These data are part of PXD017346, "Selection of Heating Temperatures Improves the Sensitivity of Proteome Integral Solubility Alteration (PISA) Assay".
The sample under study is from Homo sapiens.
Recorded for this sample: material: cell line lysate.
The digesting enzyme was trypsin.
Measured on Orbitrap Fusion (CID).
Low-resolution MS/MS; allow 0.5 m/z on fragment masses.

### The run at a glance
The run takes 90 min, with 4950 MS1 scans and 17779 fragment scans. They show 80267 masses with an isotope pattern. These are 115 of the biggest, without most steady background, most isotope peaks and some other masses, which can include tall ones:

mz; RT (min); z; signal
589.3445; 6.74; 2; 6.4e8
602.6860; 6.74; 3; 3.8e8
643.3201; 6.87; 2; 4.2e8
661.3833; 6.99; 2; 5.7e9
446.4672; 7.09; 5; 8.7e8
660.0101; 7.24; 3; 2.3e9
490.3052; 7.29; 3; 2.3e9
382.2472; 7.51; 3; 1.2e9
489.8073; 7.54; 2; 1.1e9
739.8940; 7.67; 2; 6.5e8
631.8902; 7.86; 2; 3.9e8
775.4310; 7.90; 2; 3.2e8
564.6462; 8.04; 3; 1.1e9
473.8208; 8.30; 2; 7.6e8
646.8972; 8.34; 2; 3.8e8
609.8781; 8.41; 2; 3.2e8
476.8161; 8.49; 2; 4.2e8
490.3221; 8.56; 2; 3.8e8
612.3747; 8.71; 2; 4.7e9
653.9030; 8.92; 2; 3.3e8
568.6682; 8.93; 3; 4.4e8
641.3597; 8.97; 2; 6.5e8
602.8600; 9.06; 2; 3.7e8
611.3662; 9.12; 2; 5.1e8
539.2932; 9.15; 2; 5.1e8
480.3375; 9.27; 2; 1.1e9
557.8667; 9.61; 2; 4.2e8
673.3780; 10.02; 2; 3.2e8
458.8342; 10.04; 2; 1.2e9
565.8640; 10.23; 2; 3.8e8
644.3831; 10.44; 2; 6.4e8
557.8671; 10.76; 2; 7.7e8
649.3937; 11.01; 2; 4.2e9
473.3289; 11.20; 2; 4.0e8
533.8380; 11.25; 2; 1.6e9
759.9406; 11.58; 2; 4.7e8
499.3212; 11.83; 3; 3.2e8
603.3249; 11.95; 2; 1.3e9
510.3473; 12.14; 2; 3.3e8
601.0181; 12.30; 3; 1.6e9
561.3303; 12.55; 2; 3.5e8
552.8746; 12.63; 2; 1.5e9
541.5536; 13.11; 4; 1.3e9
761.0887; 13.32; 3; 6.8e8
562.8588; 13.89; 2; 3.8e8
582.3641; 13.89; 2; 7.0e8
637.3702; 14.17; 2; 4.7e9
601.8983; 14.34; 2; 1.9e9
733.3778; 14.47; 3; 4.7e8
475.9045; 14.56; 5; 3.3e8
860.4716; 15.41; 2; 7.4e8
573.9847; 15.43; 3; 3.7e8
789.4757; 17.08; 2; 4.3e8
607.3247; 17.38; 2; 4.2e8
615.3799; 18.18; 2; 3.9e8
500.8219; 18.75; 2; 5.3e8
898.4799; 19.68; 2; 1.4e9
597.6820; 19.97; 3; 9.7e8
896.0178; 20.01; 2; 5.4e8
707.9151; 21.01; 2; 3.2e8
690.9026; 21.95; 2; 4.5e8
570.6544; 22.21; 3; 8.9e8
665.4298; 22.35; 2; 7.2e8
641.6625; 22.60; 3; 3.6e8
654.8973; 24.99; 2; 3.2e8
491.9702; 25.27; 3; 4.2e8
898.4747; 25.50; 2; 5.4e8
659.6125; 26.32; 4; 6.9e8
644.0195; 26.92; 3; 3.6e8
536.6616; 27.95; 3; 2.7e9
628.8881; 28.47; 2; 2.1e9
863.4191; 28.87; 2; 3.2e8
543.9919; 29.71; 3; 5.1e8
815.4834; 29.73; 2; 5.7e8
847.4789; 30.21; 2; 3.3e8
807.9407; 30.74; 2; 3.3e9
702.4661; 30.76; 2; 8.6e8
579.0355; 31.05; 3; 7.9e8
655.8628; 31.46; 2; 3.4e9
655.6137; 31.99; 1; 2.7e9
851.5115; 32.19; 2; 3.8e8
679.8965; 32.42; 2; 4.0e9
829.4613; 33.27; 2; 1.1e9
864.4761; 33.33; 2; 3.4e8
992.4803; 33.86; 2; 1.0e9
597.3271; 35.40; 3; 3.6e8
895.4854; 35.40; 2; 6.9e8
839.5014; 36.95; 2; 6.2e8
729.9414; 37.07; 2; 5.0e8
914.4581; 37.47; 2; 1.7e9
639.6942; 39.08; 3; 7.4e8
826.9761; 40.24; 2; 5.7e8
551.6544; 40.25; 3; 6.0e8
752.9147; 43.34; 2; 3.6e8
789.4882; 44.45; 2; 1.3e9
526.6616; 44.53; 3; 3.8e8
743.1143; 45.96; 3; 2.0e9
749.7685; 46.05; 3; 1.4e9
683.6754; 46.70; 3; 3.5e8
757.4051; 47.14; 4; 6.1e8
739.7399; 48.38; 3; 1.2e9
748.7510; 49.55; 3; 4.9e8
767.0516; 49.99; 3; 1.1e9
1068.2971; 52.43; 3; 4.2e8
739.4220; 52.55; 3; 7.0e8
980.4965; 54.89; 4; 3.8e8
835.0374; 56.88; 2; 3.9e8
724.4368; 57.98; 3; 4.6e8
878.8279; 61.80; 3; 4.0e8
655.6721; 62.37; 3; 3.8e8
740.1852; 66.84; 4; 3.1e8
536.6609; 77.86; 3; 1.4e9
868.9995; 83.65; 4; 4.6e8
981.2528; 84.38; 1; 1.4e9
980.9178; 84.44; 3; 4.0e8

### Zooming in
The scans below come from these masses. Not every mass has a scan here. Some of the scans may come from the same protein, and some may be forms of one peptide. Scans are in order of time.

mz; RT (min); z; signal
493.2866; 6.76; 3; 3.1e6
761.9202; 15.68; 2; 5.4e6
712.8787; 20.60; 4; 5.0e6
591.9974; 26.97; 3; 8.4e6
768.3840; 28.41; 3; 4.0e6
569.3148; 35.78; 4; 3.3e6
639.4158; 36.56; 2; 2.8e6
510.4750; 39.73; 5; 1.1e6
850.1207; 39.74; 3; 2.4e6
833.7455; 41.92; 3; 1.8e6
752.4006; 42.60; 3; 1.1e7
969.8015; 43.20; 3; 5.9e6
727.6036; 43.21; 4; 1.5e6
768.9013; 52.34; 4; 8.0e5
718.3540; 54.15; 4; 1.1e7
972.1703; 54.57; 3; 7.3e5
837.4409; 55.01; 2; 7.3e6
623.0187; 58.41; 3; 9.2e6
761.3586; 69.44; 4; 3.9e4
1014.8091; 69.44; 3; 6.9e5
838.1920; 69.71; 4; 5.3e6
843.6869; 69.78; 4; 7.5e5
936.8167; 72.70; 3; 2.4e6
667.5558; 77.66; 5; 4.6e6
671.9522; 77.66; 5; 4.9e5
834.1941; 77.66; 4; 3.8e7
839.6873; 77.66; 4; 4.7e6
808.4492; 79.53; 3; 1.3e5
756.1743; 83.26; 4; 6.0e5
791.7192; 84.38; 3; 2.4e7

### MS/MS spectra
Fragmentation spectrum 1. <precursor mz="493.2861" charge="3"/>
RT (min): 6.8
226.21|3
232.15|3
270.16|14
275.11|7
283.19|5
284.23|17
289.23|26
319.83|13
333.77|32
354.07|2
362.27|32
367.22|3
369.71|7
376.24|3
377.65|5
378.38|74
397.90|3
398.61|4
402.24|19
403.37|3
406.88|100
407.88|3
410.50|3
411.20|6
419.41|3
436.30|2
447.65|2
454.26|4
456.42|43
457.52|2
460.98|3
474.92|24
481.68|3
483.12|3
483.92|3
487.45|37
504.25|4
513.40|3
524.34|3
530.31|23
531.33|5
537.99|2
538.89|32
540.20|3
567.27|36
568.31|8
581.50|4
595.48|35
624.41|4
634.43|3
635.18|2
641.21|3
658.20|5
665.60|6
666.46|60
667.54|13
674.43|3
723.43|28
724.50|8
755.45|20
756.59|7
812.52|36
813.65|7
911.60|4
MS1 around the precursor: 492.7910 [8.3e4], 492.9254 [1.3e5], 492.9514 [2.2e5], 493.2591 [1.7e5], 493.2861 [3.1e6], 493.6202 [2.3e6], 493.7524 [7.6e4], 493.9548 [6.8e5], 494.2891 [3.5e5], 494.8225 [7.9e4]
Matched peaks: y2 232.15; y3 289.23; y4 402.24; y5 530.31; y7 755.45; y7²⁺ 378.38; y8 812.52; y8²⁺ 406.88; y9 911.60; y9²⁺ 456.42; b1 367.22; b2 454.26; b3 567.27; b3²⁺ 284.23; b4 666.46; b4²⁺ 333.77; b5 723.43; b5²⁺ 362.27; b7²⁺ 474.92; b8²⁺ 538.89; b9²⁺ 595.48; b2-H2O 436.30; prec-H2O³⁺ 487.45; y4+i 403.37; y5+i 531.33; b3+i 568.31; b4+i 667.54; b5+i 724.50; y7+i 756.59; y8+i 813.65
What it could be: {"[TMT6plex]-HSLVGPQQLGGR": "99%"}
Source protein: SH3KBP1-binding protein 1 (SHKBP1, Q8TBC3)

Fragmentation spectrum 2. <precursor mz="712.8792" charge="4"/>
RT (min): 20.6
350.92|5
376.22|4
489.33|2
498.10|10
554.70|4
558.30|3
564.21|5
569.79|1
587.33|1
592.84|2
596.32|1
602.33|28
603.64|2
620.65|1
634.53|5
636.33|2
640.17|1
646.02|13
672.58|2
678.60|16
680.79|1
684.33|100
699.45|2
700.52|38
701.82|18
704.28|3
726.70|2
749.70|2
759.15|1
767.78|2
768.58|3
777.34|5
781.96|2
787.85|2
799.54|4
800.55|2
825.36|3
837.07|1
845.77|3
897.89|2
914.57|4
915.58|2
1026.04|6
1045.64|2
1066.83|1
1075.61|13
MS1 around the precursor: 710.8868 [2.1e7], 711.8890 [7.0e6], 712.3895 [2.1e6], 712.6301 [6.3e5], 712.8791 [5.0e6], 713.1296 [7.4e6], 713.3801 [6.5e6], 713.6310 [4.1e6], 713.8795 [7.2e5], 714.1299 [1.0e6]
Matched peaks: y1 376.22; y2 489.33; y4 700.52; y4²⁺ 350.92; y5 799.54; y6 914.57; b4²⁺ 498.10; b6²⁺ 634.53; b8²⁺ 726.70; b10²⁺ 845.77; b11³⁺ 602.33; b12³⁺ 646.02; b13³⁺ 684.33; y5+i 800.55; y6+i 915.58
What it could be: {"[TMT6plex]-K[TMT6plex]YEDIC[Carbamidomethyl]PSTHNMDVPNIK[TMT6plex]": "99%"}
Source protein: Eukaryotic translation initiation factor 5A-1 (EIF5A, P63241) (or a close relative)

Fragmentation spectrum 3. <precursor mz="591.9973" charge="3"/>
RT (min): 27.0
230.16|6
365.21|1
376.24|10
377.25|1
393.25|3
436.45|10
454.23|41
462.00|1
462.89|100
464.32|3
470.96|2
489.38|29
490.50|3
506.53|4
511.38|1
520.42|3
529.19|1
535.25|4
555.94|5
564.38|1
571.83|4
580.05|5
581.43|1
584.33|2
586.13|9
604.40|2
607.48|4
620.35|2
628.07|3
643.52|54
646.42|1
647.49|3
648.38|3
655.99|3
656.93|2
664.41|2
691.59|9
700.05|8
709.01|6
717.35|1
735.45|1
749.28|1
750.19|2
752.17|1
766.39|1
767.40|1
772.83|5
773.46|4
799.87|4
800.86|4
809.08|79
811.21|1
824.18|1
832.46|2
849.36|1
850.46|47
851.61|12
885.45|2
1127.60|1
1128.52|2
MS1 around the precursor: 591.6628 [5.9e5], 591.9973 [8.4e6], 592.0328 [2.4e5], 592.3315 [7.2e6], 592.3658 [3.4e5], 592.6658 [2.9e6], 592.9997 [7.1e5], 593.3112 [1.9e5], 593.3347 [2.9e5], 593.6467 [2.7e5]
Matched peaks: y1 376.24; y2 489.38; y6²⁺ 462.89; y7²⁺ 520.42; y10²⁺ 655.99; y11²⁺ 691.59; b1 393.25; b2 464.32; b3 535.25; b4 648.38; b6 850.46; b10²⁺ 643.52; b11²⁺ 700.05; b6-H2O 832.46; a2 436.45; y6-H2O²⁺ or y6-NH3²⁺ 454.23; prec-H2O³⁺ 586.13; y1+i 377.25; y2+i 490.50; b6+i 851.61
What it could be: {"[TMT6plex]-YAALSDQGLDIK[TMT6plex] with a sodium ion in place of a proton (+21.982 Da) (unlocalised)": "90%"}
Source protein: Palladin (PALLD, Q8WX93)

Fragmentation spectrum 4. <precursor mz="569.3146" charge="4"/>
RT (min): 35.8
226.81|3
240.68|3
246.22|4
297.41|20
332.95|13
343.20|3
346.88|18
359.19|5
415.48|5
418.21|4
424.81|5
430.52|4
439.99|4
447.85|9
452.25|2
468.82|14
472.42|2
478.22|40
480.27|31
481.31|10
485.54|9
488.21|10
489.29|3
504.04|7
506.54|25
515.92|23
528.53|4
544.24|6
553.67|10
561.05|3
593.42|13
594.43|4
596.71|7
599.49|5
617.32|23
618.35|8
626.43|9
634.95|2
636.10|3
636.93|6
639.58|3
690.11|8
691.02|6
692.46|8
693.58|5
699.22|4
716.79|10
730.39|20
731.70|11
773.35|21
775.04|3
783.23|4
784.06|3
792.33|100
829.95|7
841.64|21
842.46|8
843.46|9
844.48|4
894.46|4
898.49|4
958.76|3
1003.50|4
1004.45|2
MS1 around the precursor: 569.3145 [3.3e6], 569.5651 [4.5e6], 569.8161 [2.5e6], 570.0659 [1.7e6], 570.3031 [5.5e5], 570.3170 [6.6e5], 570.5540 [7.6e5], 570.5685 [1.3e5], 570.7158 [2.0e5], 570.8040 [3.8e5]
Matched peaks: y2 246.22; y3 359.19; y4 488.21; y5 617.32; y6 730.39; y7 843.46; y8 1003.50; y10²⁺ 634.95; y12²⁺ 792.33; y13²⁺ 841.64; b1 343.20; b2 480.27; b2²⁺ 240.68; b3 593.42; b3²⁺ 297.41; b4 692.46; b4²⁺ 346.88; b9²⁺ 716.79; b9³⁺ 478.22; b10²⁺ 773.35; b10³⁺ 515.92; b11³⁺ 553.67; a2 452.25; b2+i 481.31; y4+i 489.29; b3+i 594.43; y5+i 618.35; b4+i 693.58; y7+i 844.48; y8+i 1004.45
What it could be: {"[TMT6plex]-LHLVWQQHC[Carbamidomethyl]IIEEIAR": "99%"}
Source protein: E3 ubiquitin-protein ligase UBR1 (UBR1, Q8IWV7)

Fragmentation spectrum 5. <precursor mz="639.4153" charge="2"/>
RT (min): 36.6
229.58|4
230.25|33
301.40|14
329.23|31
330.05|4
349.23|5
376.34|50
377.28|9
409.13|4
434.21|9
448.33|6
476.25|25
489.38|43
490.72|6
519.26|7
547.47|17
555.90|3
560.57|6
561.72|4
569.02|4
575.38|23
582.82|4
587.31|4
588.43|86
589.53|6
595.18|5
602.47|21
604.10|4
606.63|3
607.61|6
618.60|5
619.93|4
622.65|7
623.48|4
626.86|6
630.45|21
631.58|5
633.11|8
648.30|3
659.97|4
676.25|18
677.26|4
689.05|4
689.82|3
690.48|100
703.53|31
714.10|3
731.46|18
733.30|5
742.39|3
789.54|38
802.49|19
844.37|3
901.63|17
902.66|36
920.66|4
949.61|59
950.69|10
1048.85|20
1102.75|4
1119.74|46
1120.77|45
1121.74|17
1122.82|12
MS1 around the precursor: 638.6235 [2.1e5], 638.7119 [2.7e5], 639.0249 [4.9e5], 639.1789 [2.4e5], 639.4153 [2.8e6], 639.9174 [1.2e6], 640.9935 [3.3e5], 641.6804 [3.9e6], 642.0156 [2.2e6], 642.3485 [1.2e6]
Matched peaks: y1 376.34; y2 489.38; y3 588.43; y4 703.53; y5 802.49; y6 949.61; b1 329.23; b2 476.25; b3 575.38; b4 690.48; b5 789.54; b6 902.66; a1 301.40; a2 448.33; a3 547.47; prec-H2O²⁺ 630.45; y1+i 377.28; y3+i 589.53; y6+i 950.69
What it could be: {"[TMT6plex]-VFVDVLK[TMT6plex]": "98%"}
Source protein: FYVE, RhoGEF and PH domain-containing protein 6 (FGD6, Q6ZV73)

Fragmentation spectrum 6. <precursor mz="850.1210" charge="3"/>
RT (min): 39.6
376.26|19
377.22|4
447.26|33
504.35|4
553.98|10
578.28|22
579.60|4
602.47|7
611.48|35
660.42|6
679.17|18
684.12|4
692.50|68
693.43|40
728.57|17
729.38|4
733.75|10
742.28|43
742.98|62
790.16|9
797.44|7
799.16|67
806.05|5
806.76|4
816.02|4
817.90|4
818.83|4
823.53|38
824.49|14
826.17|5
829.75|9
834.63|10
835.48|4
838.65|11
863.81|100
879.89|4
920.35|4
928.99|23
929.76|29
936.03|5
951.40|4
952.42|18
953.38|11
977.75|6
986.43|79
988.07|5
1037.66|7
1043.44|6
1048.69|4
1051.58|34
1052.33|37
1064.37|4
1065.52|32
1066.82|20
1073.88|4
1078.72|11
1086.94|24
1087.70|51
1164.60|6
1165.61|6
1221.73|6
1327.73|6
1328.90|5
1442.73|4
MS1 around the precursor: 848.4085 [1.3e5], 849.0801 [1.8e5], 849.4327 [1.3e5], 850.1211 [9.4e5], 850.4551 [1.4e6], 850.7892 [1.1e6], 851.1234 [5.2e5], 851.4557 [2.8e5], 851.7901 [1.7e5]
Matched peaks: y1 376.26; y2 447.26; y3 578.28; y4 692.50; y5 823.53; y6 952.42; y7 1065.52; y8 1164.60; y9 1327.73; y10 1442.73; b4 660.42; b5 797.44; b8²⁺ 553.98; b9 1221.73; b9²⁺ 611.48; b11²⁺ 742.28; b12²⁺ 799.16; b13²⁺ 863.81; b14²⁺ 928.99; b15²⁺ 986.43; b16²⁺ 1051.58; b17²⁺ 1086.94; y14-H2O²⁺ 936.03; b9-H2O²⁺ 602.47; b12-H2O²⁺ 790.16; y1+i 377.22; y4+i 693.43; y5+i 824.49; y6+i 953.38; y9+i 1328.90
What it could be: {"[TMT6plex]-LLGFHTHADYVLEMNMAK[TMT6plex]": "99%"}
Source protein: Thimet oligopeptidase (THOP1, P52888)

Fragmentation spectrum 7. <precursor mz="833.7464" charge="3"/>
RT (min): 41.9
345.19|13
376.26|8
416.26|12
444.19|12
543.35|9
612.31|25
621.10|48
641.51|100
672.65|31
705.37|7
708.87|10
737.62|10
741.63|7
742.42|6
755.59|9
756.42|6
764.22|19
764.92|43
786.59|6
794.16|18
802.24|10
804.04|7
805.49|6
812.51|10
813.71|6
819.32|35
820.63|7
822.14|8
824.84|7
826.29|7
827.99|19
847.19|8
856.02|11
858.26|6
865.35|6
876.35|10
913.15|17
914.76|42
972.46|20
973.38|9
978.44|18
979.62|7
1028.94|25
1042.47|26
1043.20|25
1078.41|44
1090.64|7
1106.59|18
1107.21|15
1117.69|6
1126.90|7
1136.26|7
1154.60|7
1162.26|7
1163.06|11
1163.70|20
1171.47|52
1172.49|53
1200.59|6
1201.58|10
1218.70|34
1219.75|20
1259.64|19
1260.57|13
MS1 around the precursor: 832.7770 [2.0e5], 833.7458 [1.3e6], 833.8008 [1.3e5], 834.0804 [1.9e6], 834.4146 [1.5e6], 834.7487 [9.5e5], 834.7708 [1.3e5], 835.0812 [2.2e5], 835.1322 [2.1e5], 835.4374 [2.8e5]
Matched peaks: -
What it could be: unassigned

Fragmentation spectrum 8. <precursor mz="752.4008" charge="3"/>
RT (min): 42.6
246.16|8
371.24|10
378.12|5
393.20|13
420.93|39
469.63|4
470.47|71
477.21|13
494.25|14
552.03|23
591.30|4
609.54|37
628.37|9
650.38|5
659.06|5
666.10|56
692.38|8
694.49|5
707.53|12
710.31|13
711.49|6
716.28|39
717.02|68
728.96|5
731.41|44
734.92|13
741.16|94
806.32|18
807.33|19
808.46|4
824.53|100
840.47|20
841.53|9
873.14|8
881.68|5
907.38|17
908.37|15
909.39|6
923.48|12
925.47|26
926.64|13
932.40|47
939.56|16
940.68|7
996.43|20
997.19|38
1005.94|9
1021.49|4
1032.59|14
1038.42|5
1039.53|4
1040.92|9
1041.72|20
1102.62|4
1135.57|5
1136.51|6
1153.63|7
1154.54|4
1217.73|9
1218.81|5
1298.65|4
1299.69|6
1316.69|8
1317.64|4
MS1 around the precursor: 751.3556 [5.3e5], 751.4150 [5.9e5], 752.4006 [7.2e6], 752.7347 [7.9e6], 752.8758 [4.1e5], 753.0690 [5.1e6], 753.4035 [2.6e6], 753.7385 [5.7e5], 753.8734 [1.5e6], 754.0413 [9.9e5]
Matched peaks: y2 246.16; y3 393.20; y4 494.25; y6 710.31; y8 925.47; y9 1038.42; y10 1153.63; y11 1316.69; y11²⁺ 659.06; b5 628.37; b6²⁺ 371.24; b7 840.47; b7²⁺ 420.93; b8 939.56; b8²⁺ 470.47; b9 1102.62; b9²⁺ 552.03; b10 1217.73; b10²⁺ 609.54; b11²⁺ 666.10; b12²⁺ 716.28; b15²⁺ 881.68; b16²⁺ 932.40; b17²⁺ 1005.94; b18²⁺ 1040.92; y4-NH3 477.21; y5-H2O 591.30; y6-H2O 692.38; y7-H2O 806.32; y7-NH3 807.33; y8-H2O 907.38; y9-NH3 1021.49; y10-H2O 1135.57; y10-NH3 1136.51; y11-H2O 1298.65; b12-H2O²⁺ 707.53; b17-H2O²⁺ 996.43; b16-H2O²⁺ or b16-NH3²⁺ 923.48; y6+i 711.49; y7-NH3+i 808.46; b7+i 841.53; y8+i 926.64; b8+i 940.68; y9+i 1039.53; y10+i 1154.54; b10+i 1218.81; y11+i 1317.64
What it could be: {"[TMT6plex]-GAQAAIVVYDITNTDTFAR": "99%"}
Source protein: Ras-related protein Rab-5C (RAB5C, P51148)

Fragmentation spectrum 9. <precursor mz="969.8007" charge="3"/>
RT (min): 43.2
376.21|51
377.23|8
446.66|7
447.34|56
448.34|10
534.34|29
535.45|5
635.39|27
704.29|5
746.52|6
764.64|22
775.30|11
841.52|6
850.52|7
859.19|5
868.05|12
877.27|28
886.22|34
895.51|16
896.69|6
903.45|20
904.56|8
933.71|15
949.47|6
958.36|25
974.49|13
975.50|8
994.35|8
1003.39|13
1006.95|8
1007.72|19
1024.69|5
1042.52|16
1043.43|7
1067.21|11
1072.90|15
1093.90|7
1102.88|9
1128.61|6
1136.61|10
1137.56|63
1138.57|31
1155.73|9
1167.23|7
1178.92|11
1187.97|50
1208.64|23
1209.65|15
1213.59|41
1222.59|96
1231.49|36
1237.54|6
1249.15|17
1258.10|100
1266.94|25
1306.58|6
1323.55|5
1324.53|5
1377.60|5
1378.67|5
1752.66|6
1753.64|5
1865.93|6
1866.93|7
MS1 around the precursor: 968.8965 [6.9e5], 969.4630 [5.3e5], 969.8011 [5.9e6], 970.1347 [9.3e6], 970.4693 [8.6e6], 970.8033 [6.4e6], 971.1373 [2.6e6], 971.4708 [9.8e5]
Matched peaks: y1 376.21; y2 447.34; y3 534.34; y4 635.39; y5 764.64; y6 895.51; y7 1042.52; y8 1155.73; y13²⁺ 850.52; y14²⁺ 886.22; y16²⁺ 1003.39; y17²⁺ 1067.21; y18²⁺ 1102.88; y19²⁺ 1167.23; b6 704.29; b7 775.30; b8 903.45; b9 974.49; b10 1137.56; b11 1208.64; b12 1323.55; b16 1752.66; b17 1865.93; b17²⁺ 933.71; b18²⁺ 1006.95; b19²⁺ 1072.90; b21²⁺ 1187.97; b23²⁺ 1266.94; y5-H2O 746.52; y7-H2O 1024.69; y13-H2O²⁺ 841.52; b12-NH3 1306.58; b16-H2O²⁺ 868.05; b16²⁺ or y14-H2O²⁺ 877.27; y20²⁺ or b22²⁺ 1231.49; y1+i 377.23; y2+i 448.34; y3+i 535.45; y6+i 896.69; b8+i 904.56; b9+i 975.50; y7+i 1043.43; b10+i 1138.57; b11+i 1209.65; b16+i 1753.64; b17+i 1866.93
What it could be: {"AVEFQEAQAYADDNSLLFMETSAK[TMT6plex]": "99%"}
Source protein: Ras-related protein Rab-5C (RAB5C, P51148)

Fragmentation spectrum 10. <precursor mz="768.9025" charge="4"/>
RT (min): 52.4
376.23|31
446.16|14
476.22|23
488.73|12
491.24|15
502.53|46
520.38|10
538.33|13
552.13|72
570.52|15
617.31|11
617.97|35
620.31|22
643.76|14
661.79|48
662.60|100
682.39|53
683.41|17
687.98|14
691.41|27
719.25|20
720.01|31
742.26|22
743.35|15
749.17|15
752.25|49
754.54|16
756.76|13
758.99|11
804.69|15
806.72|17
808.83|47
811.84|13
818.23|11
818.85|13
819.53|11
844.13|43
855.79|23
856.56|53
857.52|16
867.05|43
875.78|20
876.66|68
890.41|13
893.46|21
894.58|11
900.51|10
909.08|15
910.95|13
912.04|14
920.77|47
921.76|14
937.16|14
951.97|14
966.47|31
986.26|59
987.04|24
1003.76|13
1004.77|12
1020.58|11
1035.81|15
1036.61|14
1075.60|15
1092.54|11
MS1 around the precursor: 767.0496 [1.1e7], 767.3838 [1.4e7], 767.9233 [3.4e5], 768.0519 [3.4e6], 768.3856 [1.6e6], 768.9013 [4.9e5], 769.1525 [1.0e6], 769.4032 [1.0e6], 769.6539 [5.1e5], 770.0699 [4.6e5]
Matched peaks: y4 476.22; y6 754.54; y16²⁺ 920.77; y17²⁺ 986.26; y18²⁺ 1035.81; b5 890.41; b6 1003.76; b6²⁺ 502.53; b7²⁺ or y14³⁺ 552.13
What it could be: {"[TMT6plex]-RDYLLLVMEGTDDGRLLEYDTVTR": "90%"}
Source protein: Adipocyte plasma membrane-associated protein (APMAP, Q9HDC9)

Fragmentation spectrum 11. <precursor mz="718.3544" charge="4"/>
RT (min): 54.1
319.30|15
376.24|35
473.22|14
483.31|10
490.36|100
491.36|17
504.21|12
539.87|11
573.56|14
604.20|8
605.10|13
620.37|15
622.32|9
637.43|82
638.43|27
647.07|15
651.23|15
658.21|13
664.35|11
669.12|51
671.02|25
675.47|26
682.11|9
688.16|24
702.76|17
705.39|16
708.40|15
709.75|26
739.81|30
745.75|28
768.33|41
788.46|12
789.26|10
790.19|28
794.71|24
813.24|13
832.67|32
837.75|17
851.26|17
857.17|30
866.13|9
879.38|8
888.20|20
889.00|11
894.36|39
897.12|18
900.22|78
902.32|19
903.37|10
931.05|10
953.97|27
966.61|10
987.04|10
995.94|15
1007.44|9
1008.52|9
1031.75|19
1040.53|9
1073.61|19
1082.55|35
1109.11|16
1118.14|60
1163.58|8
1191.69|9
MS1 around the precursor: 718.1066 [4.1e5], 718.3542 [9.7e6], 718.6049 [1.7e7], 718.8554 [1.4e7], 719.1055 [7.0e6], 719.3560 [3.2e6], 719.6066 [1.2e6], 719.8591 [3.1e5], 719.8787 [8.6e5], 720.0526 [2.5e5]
Matched peaks: y1 376.24; y2 490.36; y3 637.43; y3²⁺ 319.30; y4 708.40; y6²⁺ 483.31; y7²⁺ 539.87; y9²⁺ 669.12; y13³⁺ 622.32; y20³⁺ 857.17; y21³⁺ 900.22; b4 504.21; b9 1007.44; b10 1163.58; b11²⁺ 647.07; b13²⁺ 768.33; b14²⁺ 832.67; b15²⁺ 897.12; y3-NH3 620.37; y2+i 491.36; y3+i 638.43
What it could be: {"[Acetyl]-MENSTTTISREELEELQEAFNK[TMT6plex]": "99%"}
Source protein: Plastin-1 (PLS1, Q14651)

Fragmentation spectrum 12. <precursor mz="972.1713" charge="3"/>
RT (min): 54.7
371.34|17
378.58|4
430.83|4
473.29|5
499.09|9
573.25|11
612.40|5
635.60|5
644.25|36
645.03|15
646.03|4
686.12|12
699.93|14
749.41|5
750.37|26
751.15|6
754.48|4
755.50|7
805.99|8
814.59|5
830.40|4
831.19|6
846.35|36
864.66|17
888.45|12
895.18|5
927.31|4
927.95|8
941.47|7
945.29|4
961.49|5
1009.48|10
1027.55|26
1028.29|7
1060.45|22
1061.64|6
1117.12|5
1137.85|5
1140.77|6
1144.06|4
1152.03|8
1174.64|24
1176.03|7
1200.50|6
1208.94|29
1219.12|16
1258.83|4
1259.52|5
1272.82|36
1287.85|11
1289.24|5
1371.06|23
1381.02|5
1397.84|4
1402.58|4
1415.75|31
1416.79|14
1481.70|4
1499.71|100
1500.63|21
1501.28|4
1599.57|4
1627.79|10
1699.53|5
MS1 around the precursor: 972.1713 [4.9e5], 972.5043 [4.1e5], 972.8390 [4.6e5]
Matched peaks: y3 371.34; y4 499.09; y5 612.40; y6 749.41; y7 864.66; y8 1027.55; y9 1140.77; y11 1402.58; y12 1499.71; y12²⁺ 750.37; y15²⁺ 927.95; b3 573.25; b5 846.35; b7 1060.45; b8 1174.64; b10 1415.75; b17²⁺ 1152.03; b18²⁺ 1208.94; b19²⁺ 1272.82; b21²⁺ 1371.06; y8-H2O 1009.48; y12-H2O 1481.70; b10-H2O 1397.84; y10²⁺ or b9²⁺ 644.25; y10 or b9 1287.85; y13 or b12 1627.79; b7+i 1061.64; b10+i 1416.79; y12+i 1500.63
What it could be: {"[TMT6plex]-TLELC[Carbamidomethyl]VDNLQPDFLYDHIQPVR": "99%"}
Source protein: Transformation/transcription domain-associated protein (TRRAP, Q9Y4A5)

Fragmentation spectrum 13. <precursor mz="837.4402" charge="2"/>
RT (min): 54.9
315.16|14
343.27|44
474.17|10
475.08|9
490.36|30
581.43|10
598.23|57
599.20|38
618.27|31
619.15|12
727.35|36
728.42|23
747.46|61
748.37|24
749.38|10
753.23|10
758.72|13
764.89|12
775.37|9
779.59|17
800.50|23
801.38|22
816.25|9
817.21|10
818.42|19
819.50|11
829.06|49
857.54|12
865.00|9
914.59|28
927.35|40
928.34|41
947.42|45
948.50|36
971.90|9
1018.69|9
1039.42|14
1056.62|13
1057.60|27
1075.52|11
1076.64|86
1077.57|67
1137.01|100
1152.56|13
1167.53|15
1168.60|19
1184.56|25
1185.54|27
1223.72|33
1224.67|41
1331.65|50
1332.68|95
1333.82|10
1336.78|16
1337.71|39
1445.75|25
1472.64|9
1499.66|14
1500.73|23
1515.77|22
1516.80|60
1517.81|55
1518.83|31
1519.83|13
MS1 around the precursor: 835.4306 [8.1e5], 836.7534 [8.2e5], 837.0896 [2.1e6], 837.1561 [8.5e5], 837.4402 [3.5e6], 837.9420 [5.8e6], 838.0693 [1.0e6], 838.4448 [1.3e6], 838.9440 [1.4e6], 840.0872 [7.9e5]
Matched peaks: y4 598.23; y5 727.35; y7 927.35; y8 1056.62; y9 1184.56; y10 1331.65; b1 343.27; b2 490.36; b3 618.27; b4 747.46; b5 818.42; b6 947.42; b7 1076.64; b8 1223.72; b9 1336.78; b10 1499.66; y8-NH3 1039.42; y9-NH3 1167.53; b5-H2O 800.50; a1 315.16; b3+i 619.15; b4+i 748.37; b5+i 819.50; b7+i 1077.57
What it could be: {"[TMT6plex]-LFQEAEEFLYR": "99%"}
Source protein: Proteasome activator complex subunit 2 (PSME2, Q9UL46)

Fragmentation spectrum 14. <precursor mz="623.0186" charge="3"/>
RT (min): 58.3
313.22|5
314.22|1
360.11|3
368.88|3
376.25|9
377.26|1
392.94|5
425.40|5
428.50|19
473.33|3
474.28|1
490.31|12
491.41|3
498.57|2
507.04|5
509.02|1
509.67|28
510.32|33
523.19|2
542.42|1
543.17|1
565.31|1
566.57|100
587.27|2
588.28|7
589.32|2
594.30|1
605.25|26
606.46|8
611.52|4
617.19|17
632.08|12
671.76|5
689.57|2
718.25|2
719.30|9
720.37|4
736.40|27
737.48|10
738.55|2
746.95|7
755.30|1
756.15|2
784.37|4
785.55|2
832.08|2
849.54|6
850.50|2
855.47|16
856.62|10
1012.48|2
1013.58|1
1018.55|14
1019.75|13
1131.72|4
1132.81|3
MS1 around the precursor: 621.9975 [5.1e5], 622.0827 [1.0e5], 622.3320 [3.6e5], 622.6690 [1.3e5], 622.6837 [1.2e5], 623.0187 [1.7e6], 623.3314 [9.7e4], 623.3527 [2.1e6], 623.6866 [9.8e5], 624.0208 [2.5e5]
Matched peaks: y1 376.25; y2 490.31; y3 605.25; y4 736.40; y4²⁺ 368.88; y5 849.54; y5²⁺ 425.40; y6 1012.48; y6²⁺ 507.04; b6 784.37; b6²⁺ 392.94; b7 855.47; b7²⁺ 428.50; b8 1018.55; b8²⁺ 509.67; b9 1131.72; b9²⁺ 566.57; b10²⁺ 632.08; y2-NH3 473.33; y3-NH3 588.28; y4-NH3 719.30; prec-H2O³⁺ 617.19; y1+i 377.26; y2-NH3+i 474.28; y2+i 491.41; y3-NH3+i 589.32; y4-NH3+i 720.37; y4+i 737.48; b6+i 785.55; y5+i 850.50; b7+i 856.62; y6+i 1013.58; b9+i 1132.81
What it could be: {"[TMT6plex]-ELAGALAYIMDNK[TMT6plex]": "99%"}
Source protein: Helicase-like transcription factor (HLTF, Q14527)

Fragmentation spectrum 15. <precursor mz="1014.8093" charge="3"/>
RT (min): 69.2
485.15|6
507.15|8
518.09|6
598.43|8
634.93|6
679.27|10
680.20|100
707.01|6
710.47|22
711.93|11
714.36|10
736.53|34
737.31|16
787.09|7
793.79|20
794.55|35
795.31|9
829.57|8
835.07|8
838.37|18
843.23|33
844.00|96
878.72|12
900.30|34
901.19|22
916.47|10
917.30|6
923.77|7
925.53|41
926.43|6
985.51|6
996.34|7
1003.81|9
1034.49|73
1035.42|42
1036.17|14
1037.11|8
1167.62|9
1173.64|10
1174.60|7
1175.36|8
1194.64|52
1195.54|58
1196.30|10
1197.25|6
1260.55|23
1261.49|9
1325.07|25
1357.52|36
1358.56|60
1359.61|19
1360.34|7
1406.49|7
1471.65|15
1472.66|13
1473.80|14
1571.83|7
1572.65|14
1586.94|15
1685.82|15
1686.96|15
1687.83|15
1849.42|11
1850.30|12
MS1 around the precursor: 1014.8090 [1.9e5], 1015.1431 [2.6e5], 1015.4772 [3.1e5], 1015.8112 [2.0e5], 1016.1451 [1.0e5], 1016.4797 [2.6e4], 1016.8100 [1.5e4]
Matched peaks: y5 710.47; y6 838.37; y8 1034.49; y8²⁺ 518.09; y9 1194.64; y10 1357.52; y10²⁺ 679.27; y12 1571.83; y14²⁺ 878.72; b4 714.36; b5 900.30; b7 1173.64; b9 1358.56; b10 1471.65; b10²⁺ 736.53; b11 1586.94; b11²⁺ 793.79; b12 1685.82; b18²⁺ 1260.55; b19²⁺ 1325.07; b20²⁺ 1406.49; a6 985.51; y13²⁺ or b12²⁺ 843.23; b5+i 901.19; y8+i 1035.42; b7+i 1174.60; b9+i 1359.61; b10+i 1472.66; b12+i 1686.96
What it could be: {"[TMT6plex]-SSYFWLC[Carbamidomethyl]NALDVYC[Carbamidomethyl]PVQWEYGR": "99%"}
Source protein: Glutamine--tRNA ligase (QARS1, P47897)

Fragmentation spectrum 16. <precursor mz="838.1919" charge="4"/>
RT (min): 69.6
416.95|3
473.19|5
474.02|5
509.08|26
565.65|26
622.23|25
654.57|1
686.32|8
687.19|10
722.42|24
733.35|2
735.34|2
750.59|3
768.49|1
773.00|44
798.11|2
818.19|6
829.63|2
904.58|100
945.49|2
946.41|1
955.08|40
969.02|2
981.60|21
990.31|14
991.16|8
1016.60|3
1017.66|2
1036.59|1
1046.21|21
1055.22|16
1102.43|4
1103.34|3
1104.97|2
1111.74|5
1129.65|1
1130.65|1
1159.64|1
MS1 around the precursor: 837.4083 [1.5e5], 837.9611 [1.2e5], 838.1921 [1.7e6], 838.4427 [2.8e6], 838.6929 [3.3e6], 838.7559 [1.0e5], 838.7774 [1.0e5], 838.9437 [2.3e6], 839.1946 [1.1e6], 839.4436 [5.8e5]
Matched peaks: y19²⁺ 990.31; b8 1016.60; b8²⁺ 509.08; b9²⁺ 565.65; b10²⁺ 622.23; b8+i 1017.66
What it could be: {"[TMT6plex]-M[Oxidation]GVEAVIALLEATPDTPAC[Carbamidomethyl]VVSLNGNHAVR": "60%"}
Source protein: ATP-dependent 6-phosphofructokinase, platelet type (PFKP, Q01813), if the peptide is right

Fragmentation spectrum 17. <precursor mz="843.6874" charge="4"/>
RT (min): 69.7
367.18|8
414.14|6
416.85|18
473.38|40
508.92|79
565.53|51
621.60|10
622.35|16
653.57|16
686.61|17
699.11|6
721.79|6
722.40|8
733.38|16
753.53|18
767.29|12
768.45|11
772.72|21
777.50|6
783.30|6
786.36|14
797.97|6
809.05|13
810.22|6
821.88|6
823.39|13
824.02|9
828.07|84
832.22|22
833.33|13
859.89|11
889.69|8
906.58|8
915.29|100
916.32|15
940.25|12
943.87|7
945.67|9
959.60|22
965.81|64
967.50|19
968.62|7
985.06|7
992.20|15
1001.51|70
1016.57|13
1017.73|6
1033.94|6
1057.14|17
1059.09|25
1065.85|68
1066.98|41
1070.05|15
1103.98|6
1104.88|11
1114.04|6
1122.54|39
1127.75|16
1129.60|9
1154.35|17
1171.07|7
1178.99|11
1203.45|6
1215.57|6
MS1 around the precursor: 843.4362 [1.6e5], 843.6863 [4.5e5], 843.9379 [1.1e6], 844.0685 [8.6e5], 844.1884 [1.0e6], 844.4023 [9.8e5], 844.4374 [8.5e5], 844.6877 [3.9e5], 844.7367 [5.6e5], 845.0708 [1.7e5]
Matched peaks: y6 653.57; y7 767.29; y9 967.50; y13²⁺ 699.11; y15²⁺ 797.97; y17²⁺ 915.29; y18²⁺ 965.81; y20²⁺ 1065.85; y21²⁺ 1122.54; y22²⁺ 1178.99; y22³⁺ 786.36; b5 733.38; b7 945.67; b7²⁺ 473.38; b8 1016.57; b8²⁺ 508.92; b9 1129.60; b9²⁺ 565.53; b15²⁺ 889.69; b16²⁺ 940.25; b19²⁺ 1103.98; b21²⁺ 1203.45; y19-H2O²⁺ 992.20; y9+i 968.62; b8+i 1017.73
What it could be: {"[TMT6plex]-M[Oxidation]GVEAVIALLEATPDTPAC[Carbamidomethyl]VVSLNGNHAVR plus a sodium ion in place of a proton (+21.982 Da), site not determined": "40%"}
Source protein: ATP-dependent 6-phosphofructokinase, platelet type (PFKP, Q01813), if the peptide is right

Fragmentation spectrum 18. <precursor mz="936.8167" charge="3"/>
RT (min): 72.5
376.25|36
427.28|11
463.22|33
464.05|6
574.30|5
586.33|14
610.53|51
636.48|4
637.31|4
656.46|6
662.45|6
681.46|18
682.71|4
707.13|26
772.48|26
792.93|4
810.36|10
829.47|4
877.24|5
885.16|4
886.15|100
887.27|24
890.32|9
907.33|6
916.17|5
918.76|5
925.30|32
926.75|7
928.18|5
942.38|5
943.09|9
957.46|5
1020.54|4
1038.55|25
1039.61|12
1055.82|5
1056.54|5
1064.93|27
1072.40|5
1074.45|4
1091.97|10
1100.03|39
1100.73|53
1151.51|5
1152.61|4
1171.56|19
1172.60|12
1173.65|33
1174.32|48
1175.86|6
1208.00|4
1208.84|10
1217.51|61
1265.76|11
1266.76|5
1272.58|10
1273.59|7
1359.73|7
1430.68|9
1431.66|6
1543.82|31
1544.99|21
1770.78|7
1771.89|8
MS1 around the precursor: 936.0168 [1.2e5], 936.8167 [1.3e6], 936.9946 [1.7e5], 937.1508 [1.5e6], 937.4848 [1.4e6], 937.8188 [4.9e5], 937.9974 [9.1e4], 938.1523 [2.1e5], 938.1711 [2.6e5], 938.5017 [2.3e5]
Matched peaks: y1 376.25; y2 463.22; y3 610.53; y4 681.46; y5 810.36; y7 1038.55; y9 1265.76; y15²⁺ 926.75; b6 957.46; b7 1072.40; b8 1171.56; b8²⁺ 586.33; b9 1272.58; b10 1359.73; b11 1430.68; b12 1543.82; b13²⁺ 829.47; b14 1770.78; b14²⁺ 886.15; b17²⁺ 1064.93; b18²⁺ 1100.03; b19²⁺ 1173.65; b20²⁺ 1217.51; y7-H2O 1020.54; b11-H2O²⁺ 707.13; b4 or b12²⁺ 772.48; y2+i 464.05; y7+i 1039.61; b8+i 1172.60; y9+i 1266.76; b9+i 1273.59; b11+i 1431.66; b12+i 1544.99; b14+i 1771.89
What it could be: {"[TMT6plex]-SYYEANDVTSAINIIDEAFSK[TMT6plex]": "99%"}
Source protein: General transcription factor 3C polypeptide 3 (GTF3C3, Q9Y5Q9)

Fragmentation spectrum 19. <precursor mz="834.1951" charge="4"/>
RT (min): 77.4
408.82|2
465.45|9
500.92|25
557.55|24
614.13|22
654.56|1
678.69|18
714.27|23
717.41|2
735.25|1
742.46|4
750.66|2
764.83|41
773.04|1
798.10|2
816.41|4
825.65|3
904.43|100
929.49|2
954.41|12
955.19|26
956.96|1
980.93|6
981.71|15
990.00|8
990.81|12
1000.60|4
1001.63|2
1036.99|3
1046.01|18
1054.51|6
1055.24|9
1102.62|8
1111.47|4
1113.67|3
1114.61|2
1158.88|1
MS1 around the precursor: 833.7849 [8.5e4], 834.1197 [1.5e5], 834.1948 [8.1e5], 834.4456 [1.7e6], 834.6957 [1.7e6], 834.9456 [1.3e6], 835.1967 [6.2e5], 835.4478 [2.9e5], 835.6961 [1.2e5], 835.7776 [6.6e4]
Matched peaks: y17²⁺ 904.43; y18²⁺ 954.41; y19²⁺ 990.00; y20²⁺ 1054.51; y21²⁺ 1111.47; b5 717.41; b6 816.41; b6²⁺ 408.82; b8 1000.60; b8²⁺ 500.92; b9 1113.67; b9²⁺ 557.55; b10²⁺ 614.13; b11²⁺ 678.69; b12²⁺ 714.27; b13²⁺ 764.83; y19-H2O²⁺ 980.93; b7²⁺ or y4-NH3 465.45; b8+i 1001.63; b9+i 1114.61
What it could be: {"[TMT6plex]-MGVEAVIALLEATPDTPAC[Carbamidomethyl]VVSLNGNHAVR": "90%"}
Source protein: ATP-dependent 6-phosphofructokinase, platelet type (PFKP, Q01813)

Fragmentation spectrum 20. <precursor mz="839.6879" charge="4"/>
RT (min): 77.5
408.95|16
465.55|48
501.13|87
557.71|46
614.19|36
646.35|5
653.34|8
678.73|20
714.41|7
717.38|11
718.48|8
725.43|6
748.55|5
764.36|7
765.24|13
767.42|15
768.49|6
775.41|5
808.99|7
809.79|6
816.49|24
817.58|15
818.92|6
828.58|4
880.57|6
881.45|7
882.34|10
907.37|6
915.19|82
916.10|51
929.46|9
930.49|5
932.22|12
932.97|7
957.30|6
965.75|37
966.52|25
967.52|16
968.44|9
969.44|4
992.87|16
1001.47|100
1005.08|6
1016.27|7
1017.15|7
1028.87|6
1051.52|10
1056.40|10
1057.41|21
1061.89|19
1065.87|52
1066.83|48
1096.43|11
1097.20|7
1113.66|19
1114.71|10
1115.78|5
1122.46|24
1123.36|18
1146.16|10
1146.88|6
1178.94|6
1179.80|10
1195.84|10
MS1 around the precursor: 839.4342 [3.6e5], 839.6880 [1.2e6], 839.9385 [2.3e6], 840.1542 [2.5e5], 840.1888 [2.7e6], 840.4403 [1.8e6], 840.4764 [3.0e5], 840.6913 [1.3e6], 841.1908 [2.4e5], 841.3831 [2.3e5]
Compared with scan 19, this peptide measures about 21.97 Da heavier. Recurring here: that scan's b5, b6 and b9. Shifted by that mass, divided by the ion's charge: scan 19's y17²⁺ to 915.19, y18²⁺ to 965.75, y19²⁺ to 1001.47, y20²⁺ to 1065.87, y21²⁺ to 1122.46.
Matched peaks: y6 653.34; y7 767.42; y8 880.57; y9 967.52; y17²⁺ 915.19; y18²⁺ 965.75; y19²⁺ 1001.47; y20²⁺ 1065.87; y21²⁺ 1122.46; b4 646.35; b5 717.38; b6 816.49; b7 929.46; b9 1113.66; b15²⁺ 881.45; b16²⁺ 932.22; b18²⁺ 1016.27; b19²⁺ 1096.43; y7+i 768.49; b6+i 817.58; b7+i 930.49; y9+i 968.44; b9+i 1114.71
What it could be: {"[TMT6plex]-MGVEAVIALLEATPDTPAC[Carbamidomethyl]VVSLNGNHAVR plus a sodium ion in place of a proton (+21.982 Da), site not determined": "90%"}
Source protein: ATP-dependent 6-phosphofructokinase, platelet type (PFKP, Q01813)

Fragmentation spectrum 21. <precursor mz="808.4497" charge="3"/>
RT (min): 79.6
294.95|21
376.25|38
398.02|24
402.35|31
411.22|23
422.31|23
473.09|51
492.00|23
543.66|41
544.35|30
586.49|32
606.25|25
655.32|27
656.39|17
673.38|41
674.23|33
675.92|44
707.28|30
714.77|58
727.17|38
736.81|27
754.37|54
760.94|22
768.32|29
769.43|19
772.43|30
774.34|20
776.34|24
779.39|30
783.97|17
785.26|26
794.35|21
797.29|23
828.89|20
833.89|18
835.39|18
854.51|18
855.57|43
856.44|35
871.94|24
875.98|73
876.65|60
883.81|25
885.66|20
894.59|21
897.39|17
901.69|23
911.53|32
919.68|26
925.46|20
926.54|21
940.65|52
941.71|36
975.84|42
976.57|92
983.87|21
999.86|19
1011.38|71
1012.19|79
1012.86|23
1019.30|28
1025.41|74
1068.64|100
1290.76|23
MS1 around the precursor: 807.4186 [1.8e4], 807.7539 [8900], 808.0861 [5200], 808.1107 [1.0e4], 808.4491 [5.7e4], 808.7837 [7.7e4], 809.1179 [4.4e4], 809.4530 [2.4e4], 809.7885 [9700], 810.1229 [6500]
Matched peaks: y3 402.35; y4 473.09; y5 544.35; y6 673.38; y7 772.43; y8²⁺ 422.31; y13²⁺ 736.81; y14²⁺ 785.26; y15²⁺ 835.39; b6 754.37; b7 855.57; b15²⁺ 875.98; b16²⁺ 940.65; b17²⁺ 975.84; b18²⁺ 1011.38; b5 or y6-H2O 655.32
What it could be: {"[TMT6plex]-GVGVIVTPEQIEEAVEAAINR": "99%"}
Source protein: Glutamine--tRNA ligase (QARS1, P47897)

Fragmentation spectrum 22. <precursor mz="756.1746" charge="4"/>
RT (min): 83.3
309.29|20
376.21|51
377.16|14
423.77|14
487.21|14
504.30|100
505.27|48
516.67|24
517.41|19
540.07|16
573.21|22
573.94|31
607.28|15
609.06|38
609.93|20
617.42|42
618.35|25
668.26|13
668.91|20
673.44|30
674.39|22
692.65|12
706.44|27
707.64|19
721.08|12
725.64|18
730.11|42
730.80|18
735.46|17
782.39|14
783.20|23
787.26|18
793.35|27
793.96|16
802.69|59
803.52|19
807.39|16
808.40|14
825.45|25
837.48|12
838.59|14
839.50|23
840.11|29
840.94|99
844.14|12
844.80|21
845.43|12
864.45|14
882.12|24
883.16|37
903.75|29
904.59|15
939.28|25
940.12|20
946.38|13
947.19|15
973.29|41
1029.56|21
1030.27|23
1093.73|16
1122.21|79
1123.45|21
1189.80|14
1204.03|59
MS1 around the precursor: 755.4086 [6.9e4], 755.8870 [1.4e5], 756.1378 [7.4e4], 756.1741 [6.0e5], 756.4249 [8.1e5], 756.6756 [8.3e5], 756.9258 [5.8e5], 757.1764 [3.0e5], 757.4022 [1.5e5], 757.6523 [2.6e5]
Matched peaks: y1 376.21; y2 504.30; y3 617.42; y3²⁺ 309.29; y5 837.48; y7²⁺ 540.07; y11²⁺ 782.39; y13²⁺ 903.75; y14²⁺ 939.28; b3 607.28; b4 706.44; b5 807.39; b6 864.45; b10²⁺ 609.06; b11²⁺ 673.44; b12²⁺ 730.11; b14²⁺ 844.14; b12-H2O²⁺ 721.08; y1+i 377.16
What it could be: {"[TMT6plex]-MFVVTGPALAEIDLQELQGYLQK[TMT6plex]": "99%"}
Source protein: Anaphase-promoting complex subunit 2 (ANAPC2, Q9UJX6)

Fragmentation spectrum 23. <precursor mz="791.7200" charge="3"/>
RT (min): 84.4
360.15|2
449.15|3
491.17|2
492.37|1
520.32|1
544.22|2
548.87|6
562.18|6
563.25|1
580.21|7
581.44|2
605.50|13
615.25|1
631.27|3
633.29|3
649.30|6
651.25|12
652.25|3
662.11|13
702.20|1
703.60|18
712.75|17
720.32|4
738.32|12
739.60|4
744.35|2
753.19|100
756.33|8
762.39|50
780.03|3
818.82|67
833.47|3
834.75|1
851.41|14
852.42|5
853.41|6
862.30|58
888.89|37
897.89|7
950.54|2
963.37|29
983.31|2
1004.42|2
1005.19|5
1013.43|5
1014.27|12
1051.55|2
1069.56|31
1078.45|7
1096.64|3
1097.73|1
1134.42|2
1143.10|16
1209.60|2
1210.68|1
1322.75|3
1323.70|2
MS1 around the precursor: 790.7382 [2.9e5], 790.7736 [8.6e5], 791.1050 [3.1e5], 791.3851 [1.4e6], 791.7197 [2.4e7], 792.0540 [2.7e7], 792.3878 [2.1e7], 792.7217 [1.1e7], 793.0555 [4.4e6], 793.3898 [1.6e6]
Matched peaks: y4 449.15; y5 580.21; y6 651.25; y7 738.32; y8 851.41; y9 950.54; y10 1051.55; b7 1096.64; b8 1209.60; b8²⁺ 605.50; b9 1322.75; b9²⁺ 662.11; b10²⁺ 712.75; b11²⁺ 762.39; b12²⁺ 818.82; b13²⁺ 862.30; b15²⁺ 963.37; b16²⁺ 1013.43; y5-H2O 562.18; y6-H2O 633.29; y7-H2O 720.32; y8-H2O 833.47; b10-H2O²⁺ 703.60; b11-H2O²⁺ 753.19; b14-H2O²⁺ 888.89; y5-H2O+i 563.25; y6+i 652.25; y8+i 852.42; b7+i 1097.73; b8+i 1210.68; b9+i 1323.70
What it could be: {"[TMT6plex]-YDC[Carbamidomethyl]GEEILITVLSAMTEEA": "90%"}
Source protein: Eukaryotic translation initiation factor 5A-1 (EIF5A, P63241) (or a close relative)

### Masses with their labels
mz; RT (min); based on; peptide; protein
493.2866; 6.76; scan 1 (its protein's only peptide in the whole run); [TMT6plex]-HSLVGPQQLGGR; SHKBP1 (rests on one peptide)
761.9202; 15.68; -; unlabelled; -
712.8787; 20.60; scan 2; [TMT6plex]-K[TMT6plex]YEDIC[Carbamidomethyl]PSTHNMDVPNIK[TMT6plex]; EIF5A (or a close relative)
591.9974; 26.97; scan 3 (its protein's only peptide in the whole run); [TMT6plex]-YAALSDQGLDIK[TMT6plex] with a sodium ion in place of a proton (+21.982 Da); the site is not settled; PALLD (rests on one peptide)
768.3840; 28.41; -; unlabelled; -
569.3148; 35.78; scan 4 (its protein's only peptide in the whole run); [TMT6plex]-LHLVWQQHC[Carbamidomethyl]IIEEIAR; UBR1 (rests on one peptide)
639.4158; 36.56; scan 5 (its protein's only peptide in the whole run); [TMT6plex]-VFVDVLK[TMT6plex]; FGD6 (rests on one peptide)
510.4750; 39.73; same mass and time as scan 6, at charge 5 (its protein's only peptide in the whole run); [TMT6plex]-LLGFHTHADYVLEMNMAK[TMT6plex]; THOP1 (rests on one peptide)
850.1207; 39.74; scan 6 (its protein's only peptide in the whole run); [TMT6plex]-LLGFHTHADYVLEMNMAK[TMT6plex]; THOP1 (rests on one peptide)
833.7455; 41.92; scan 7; unlabelled; -
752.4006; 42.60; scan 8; [TMT6plex]-GAQAAIVVYDITNTDTFAR; RAB5C
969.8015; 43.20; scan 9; AVEFQEAQAYADDNSLLFMETSAK[TMT6plex]; RAB5C
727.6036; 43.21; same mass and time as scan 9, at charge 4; AVEFQEAQAYADDNSLLFMETSAK[TMT6plex]; RAB5C
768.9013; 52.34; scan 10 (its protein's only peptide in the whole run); [TMT6plex]-RDYLLLVMEGTDDGRLLEYDTVTR; APMAP (rests on one peptide)
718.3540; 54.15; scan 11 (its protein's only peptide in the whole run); [Acetyl]-MENSTTTISREELEELQEAFNK[TMT6plex]; PLS1 (rests on one peptide)
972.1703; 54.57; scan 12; [TMT6plex]-TLELC[Carbamidomethyl]VDNLQPDFLYDHIQPVR; TRRAP
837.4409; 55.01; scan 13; [TMT6plex]-LFQEAEEFLYR; PSME2
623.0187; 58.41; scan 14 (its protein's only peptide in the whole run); [TMT6plex]-ELAGALAYIMDNK[TMT6plex]; HLTF (rests on one peptide)
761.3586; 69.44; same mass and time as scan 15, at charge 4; [TMT6plex]-SSYFWLC[Carbamidomethyl]NALDVYC[Carbamidomethyl]PVQWEYGR; QARS1
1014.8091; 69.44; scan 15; [TMT6plex]-SSYFWLC[Carbamidomethyl]NALDVYC[Carbamidomethyl]PVQWEYGR; QARS1
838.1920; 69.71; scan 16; [TMT6plex]-M[Oxidation]GVEAVIALLEATPDTPAC[Carbamidomethyl]VVSLNGNHAVR (uncertain); PFKP, if the peptide is right
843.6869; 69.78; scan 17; [TMT6plex]-M[Oxidation]GVEAVIALLEATPDTPAC[Carbamidomethyl]VVSLNGNHAVR + a sodium ion in place of a proton (+21.982 Da) (site open) (only a guess); PFKP, if the peptide is right
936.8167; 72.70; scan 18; [TMT6plex]-SYYEANDVTSAINIIDEAFSK[TMT6plex]; GTF3C3
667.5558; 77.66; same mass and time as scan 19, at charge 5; [TMT6plex]-MGVEAVIALLEATPDTPAC[Carbamidomethyl]VVSLNGNHAVR; PFKP
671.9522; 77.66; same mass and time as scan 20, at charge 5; [TMT6plex]-MGVEAVIALLEATPDTPAC[Carbamidomethyl]VVSLNGNHAVR plus a sodium ion in place of a proton (+21.982 Da), site not determined; PFKP
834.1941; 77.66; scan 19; [TMT6plex]-MGVEAVIALLEATPDTPAC[Carbamidomethyl]VVSLNGNHAVR; PFKP
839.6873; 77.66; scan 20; [TMT6plex]-MGVEAVIALLEATPDTPAC[Carbamidomethyl]VVSLNGNHAVR plus a sodium ion in place of a proton (+21.982 Da), site not determined; PFKP
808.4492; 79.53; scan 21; [TMT6plex]-GVGVIVTPEQIEEAVEAAINR; QARS1
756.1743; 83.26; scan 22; [TMT6plex]-MFVVTGPALAEIDLQELQGYLQK[TMT6plex]; ANAPC2
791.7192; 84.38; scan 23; [TMT6plex]-YDC[Carbamidomethyl]GEEILITVLSAMTEEA; EIF5A (or a close relative)

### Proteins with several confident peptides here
- Scans 2 and 23: 2 peptides of Eukaryotic translation initiation factor 5A-1 (EIF5A, P63241). These scans cover residues 68-85 and 127-145 of its 154 residues. Each could also come from a close relative.
- Scans 8 and 9: 2 peptides of Ras-related protein Rab-5C (RAB5C, P51148). These scans cover residues 93-111 and 143-166 of its 216 residues.
- Scans 15 and 21: 2 peptides of Glutamine--tRNA ligase (QARS1, P47897). These scans cover residues 112-132 and 465-486 of its 775 residues.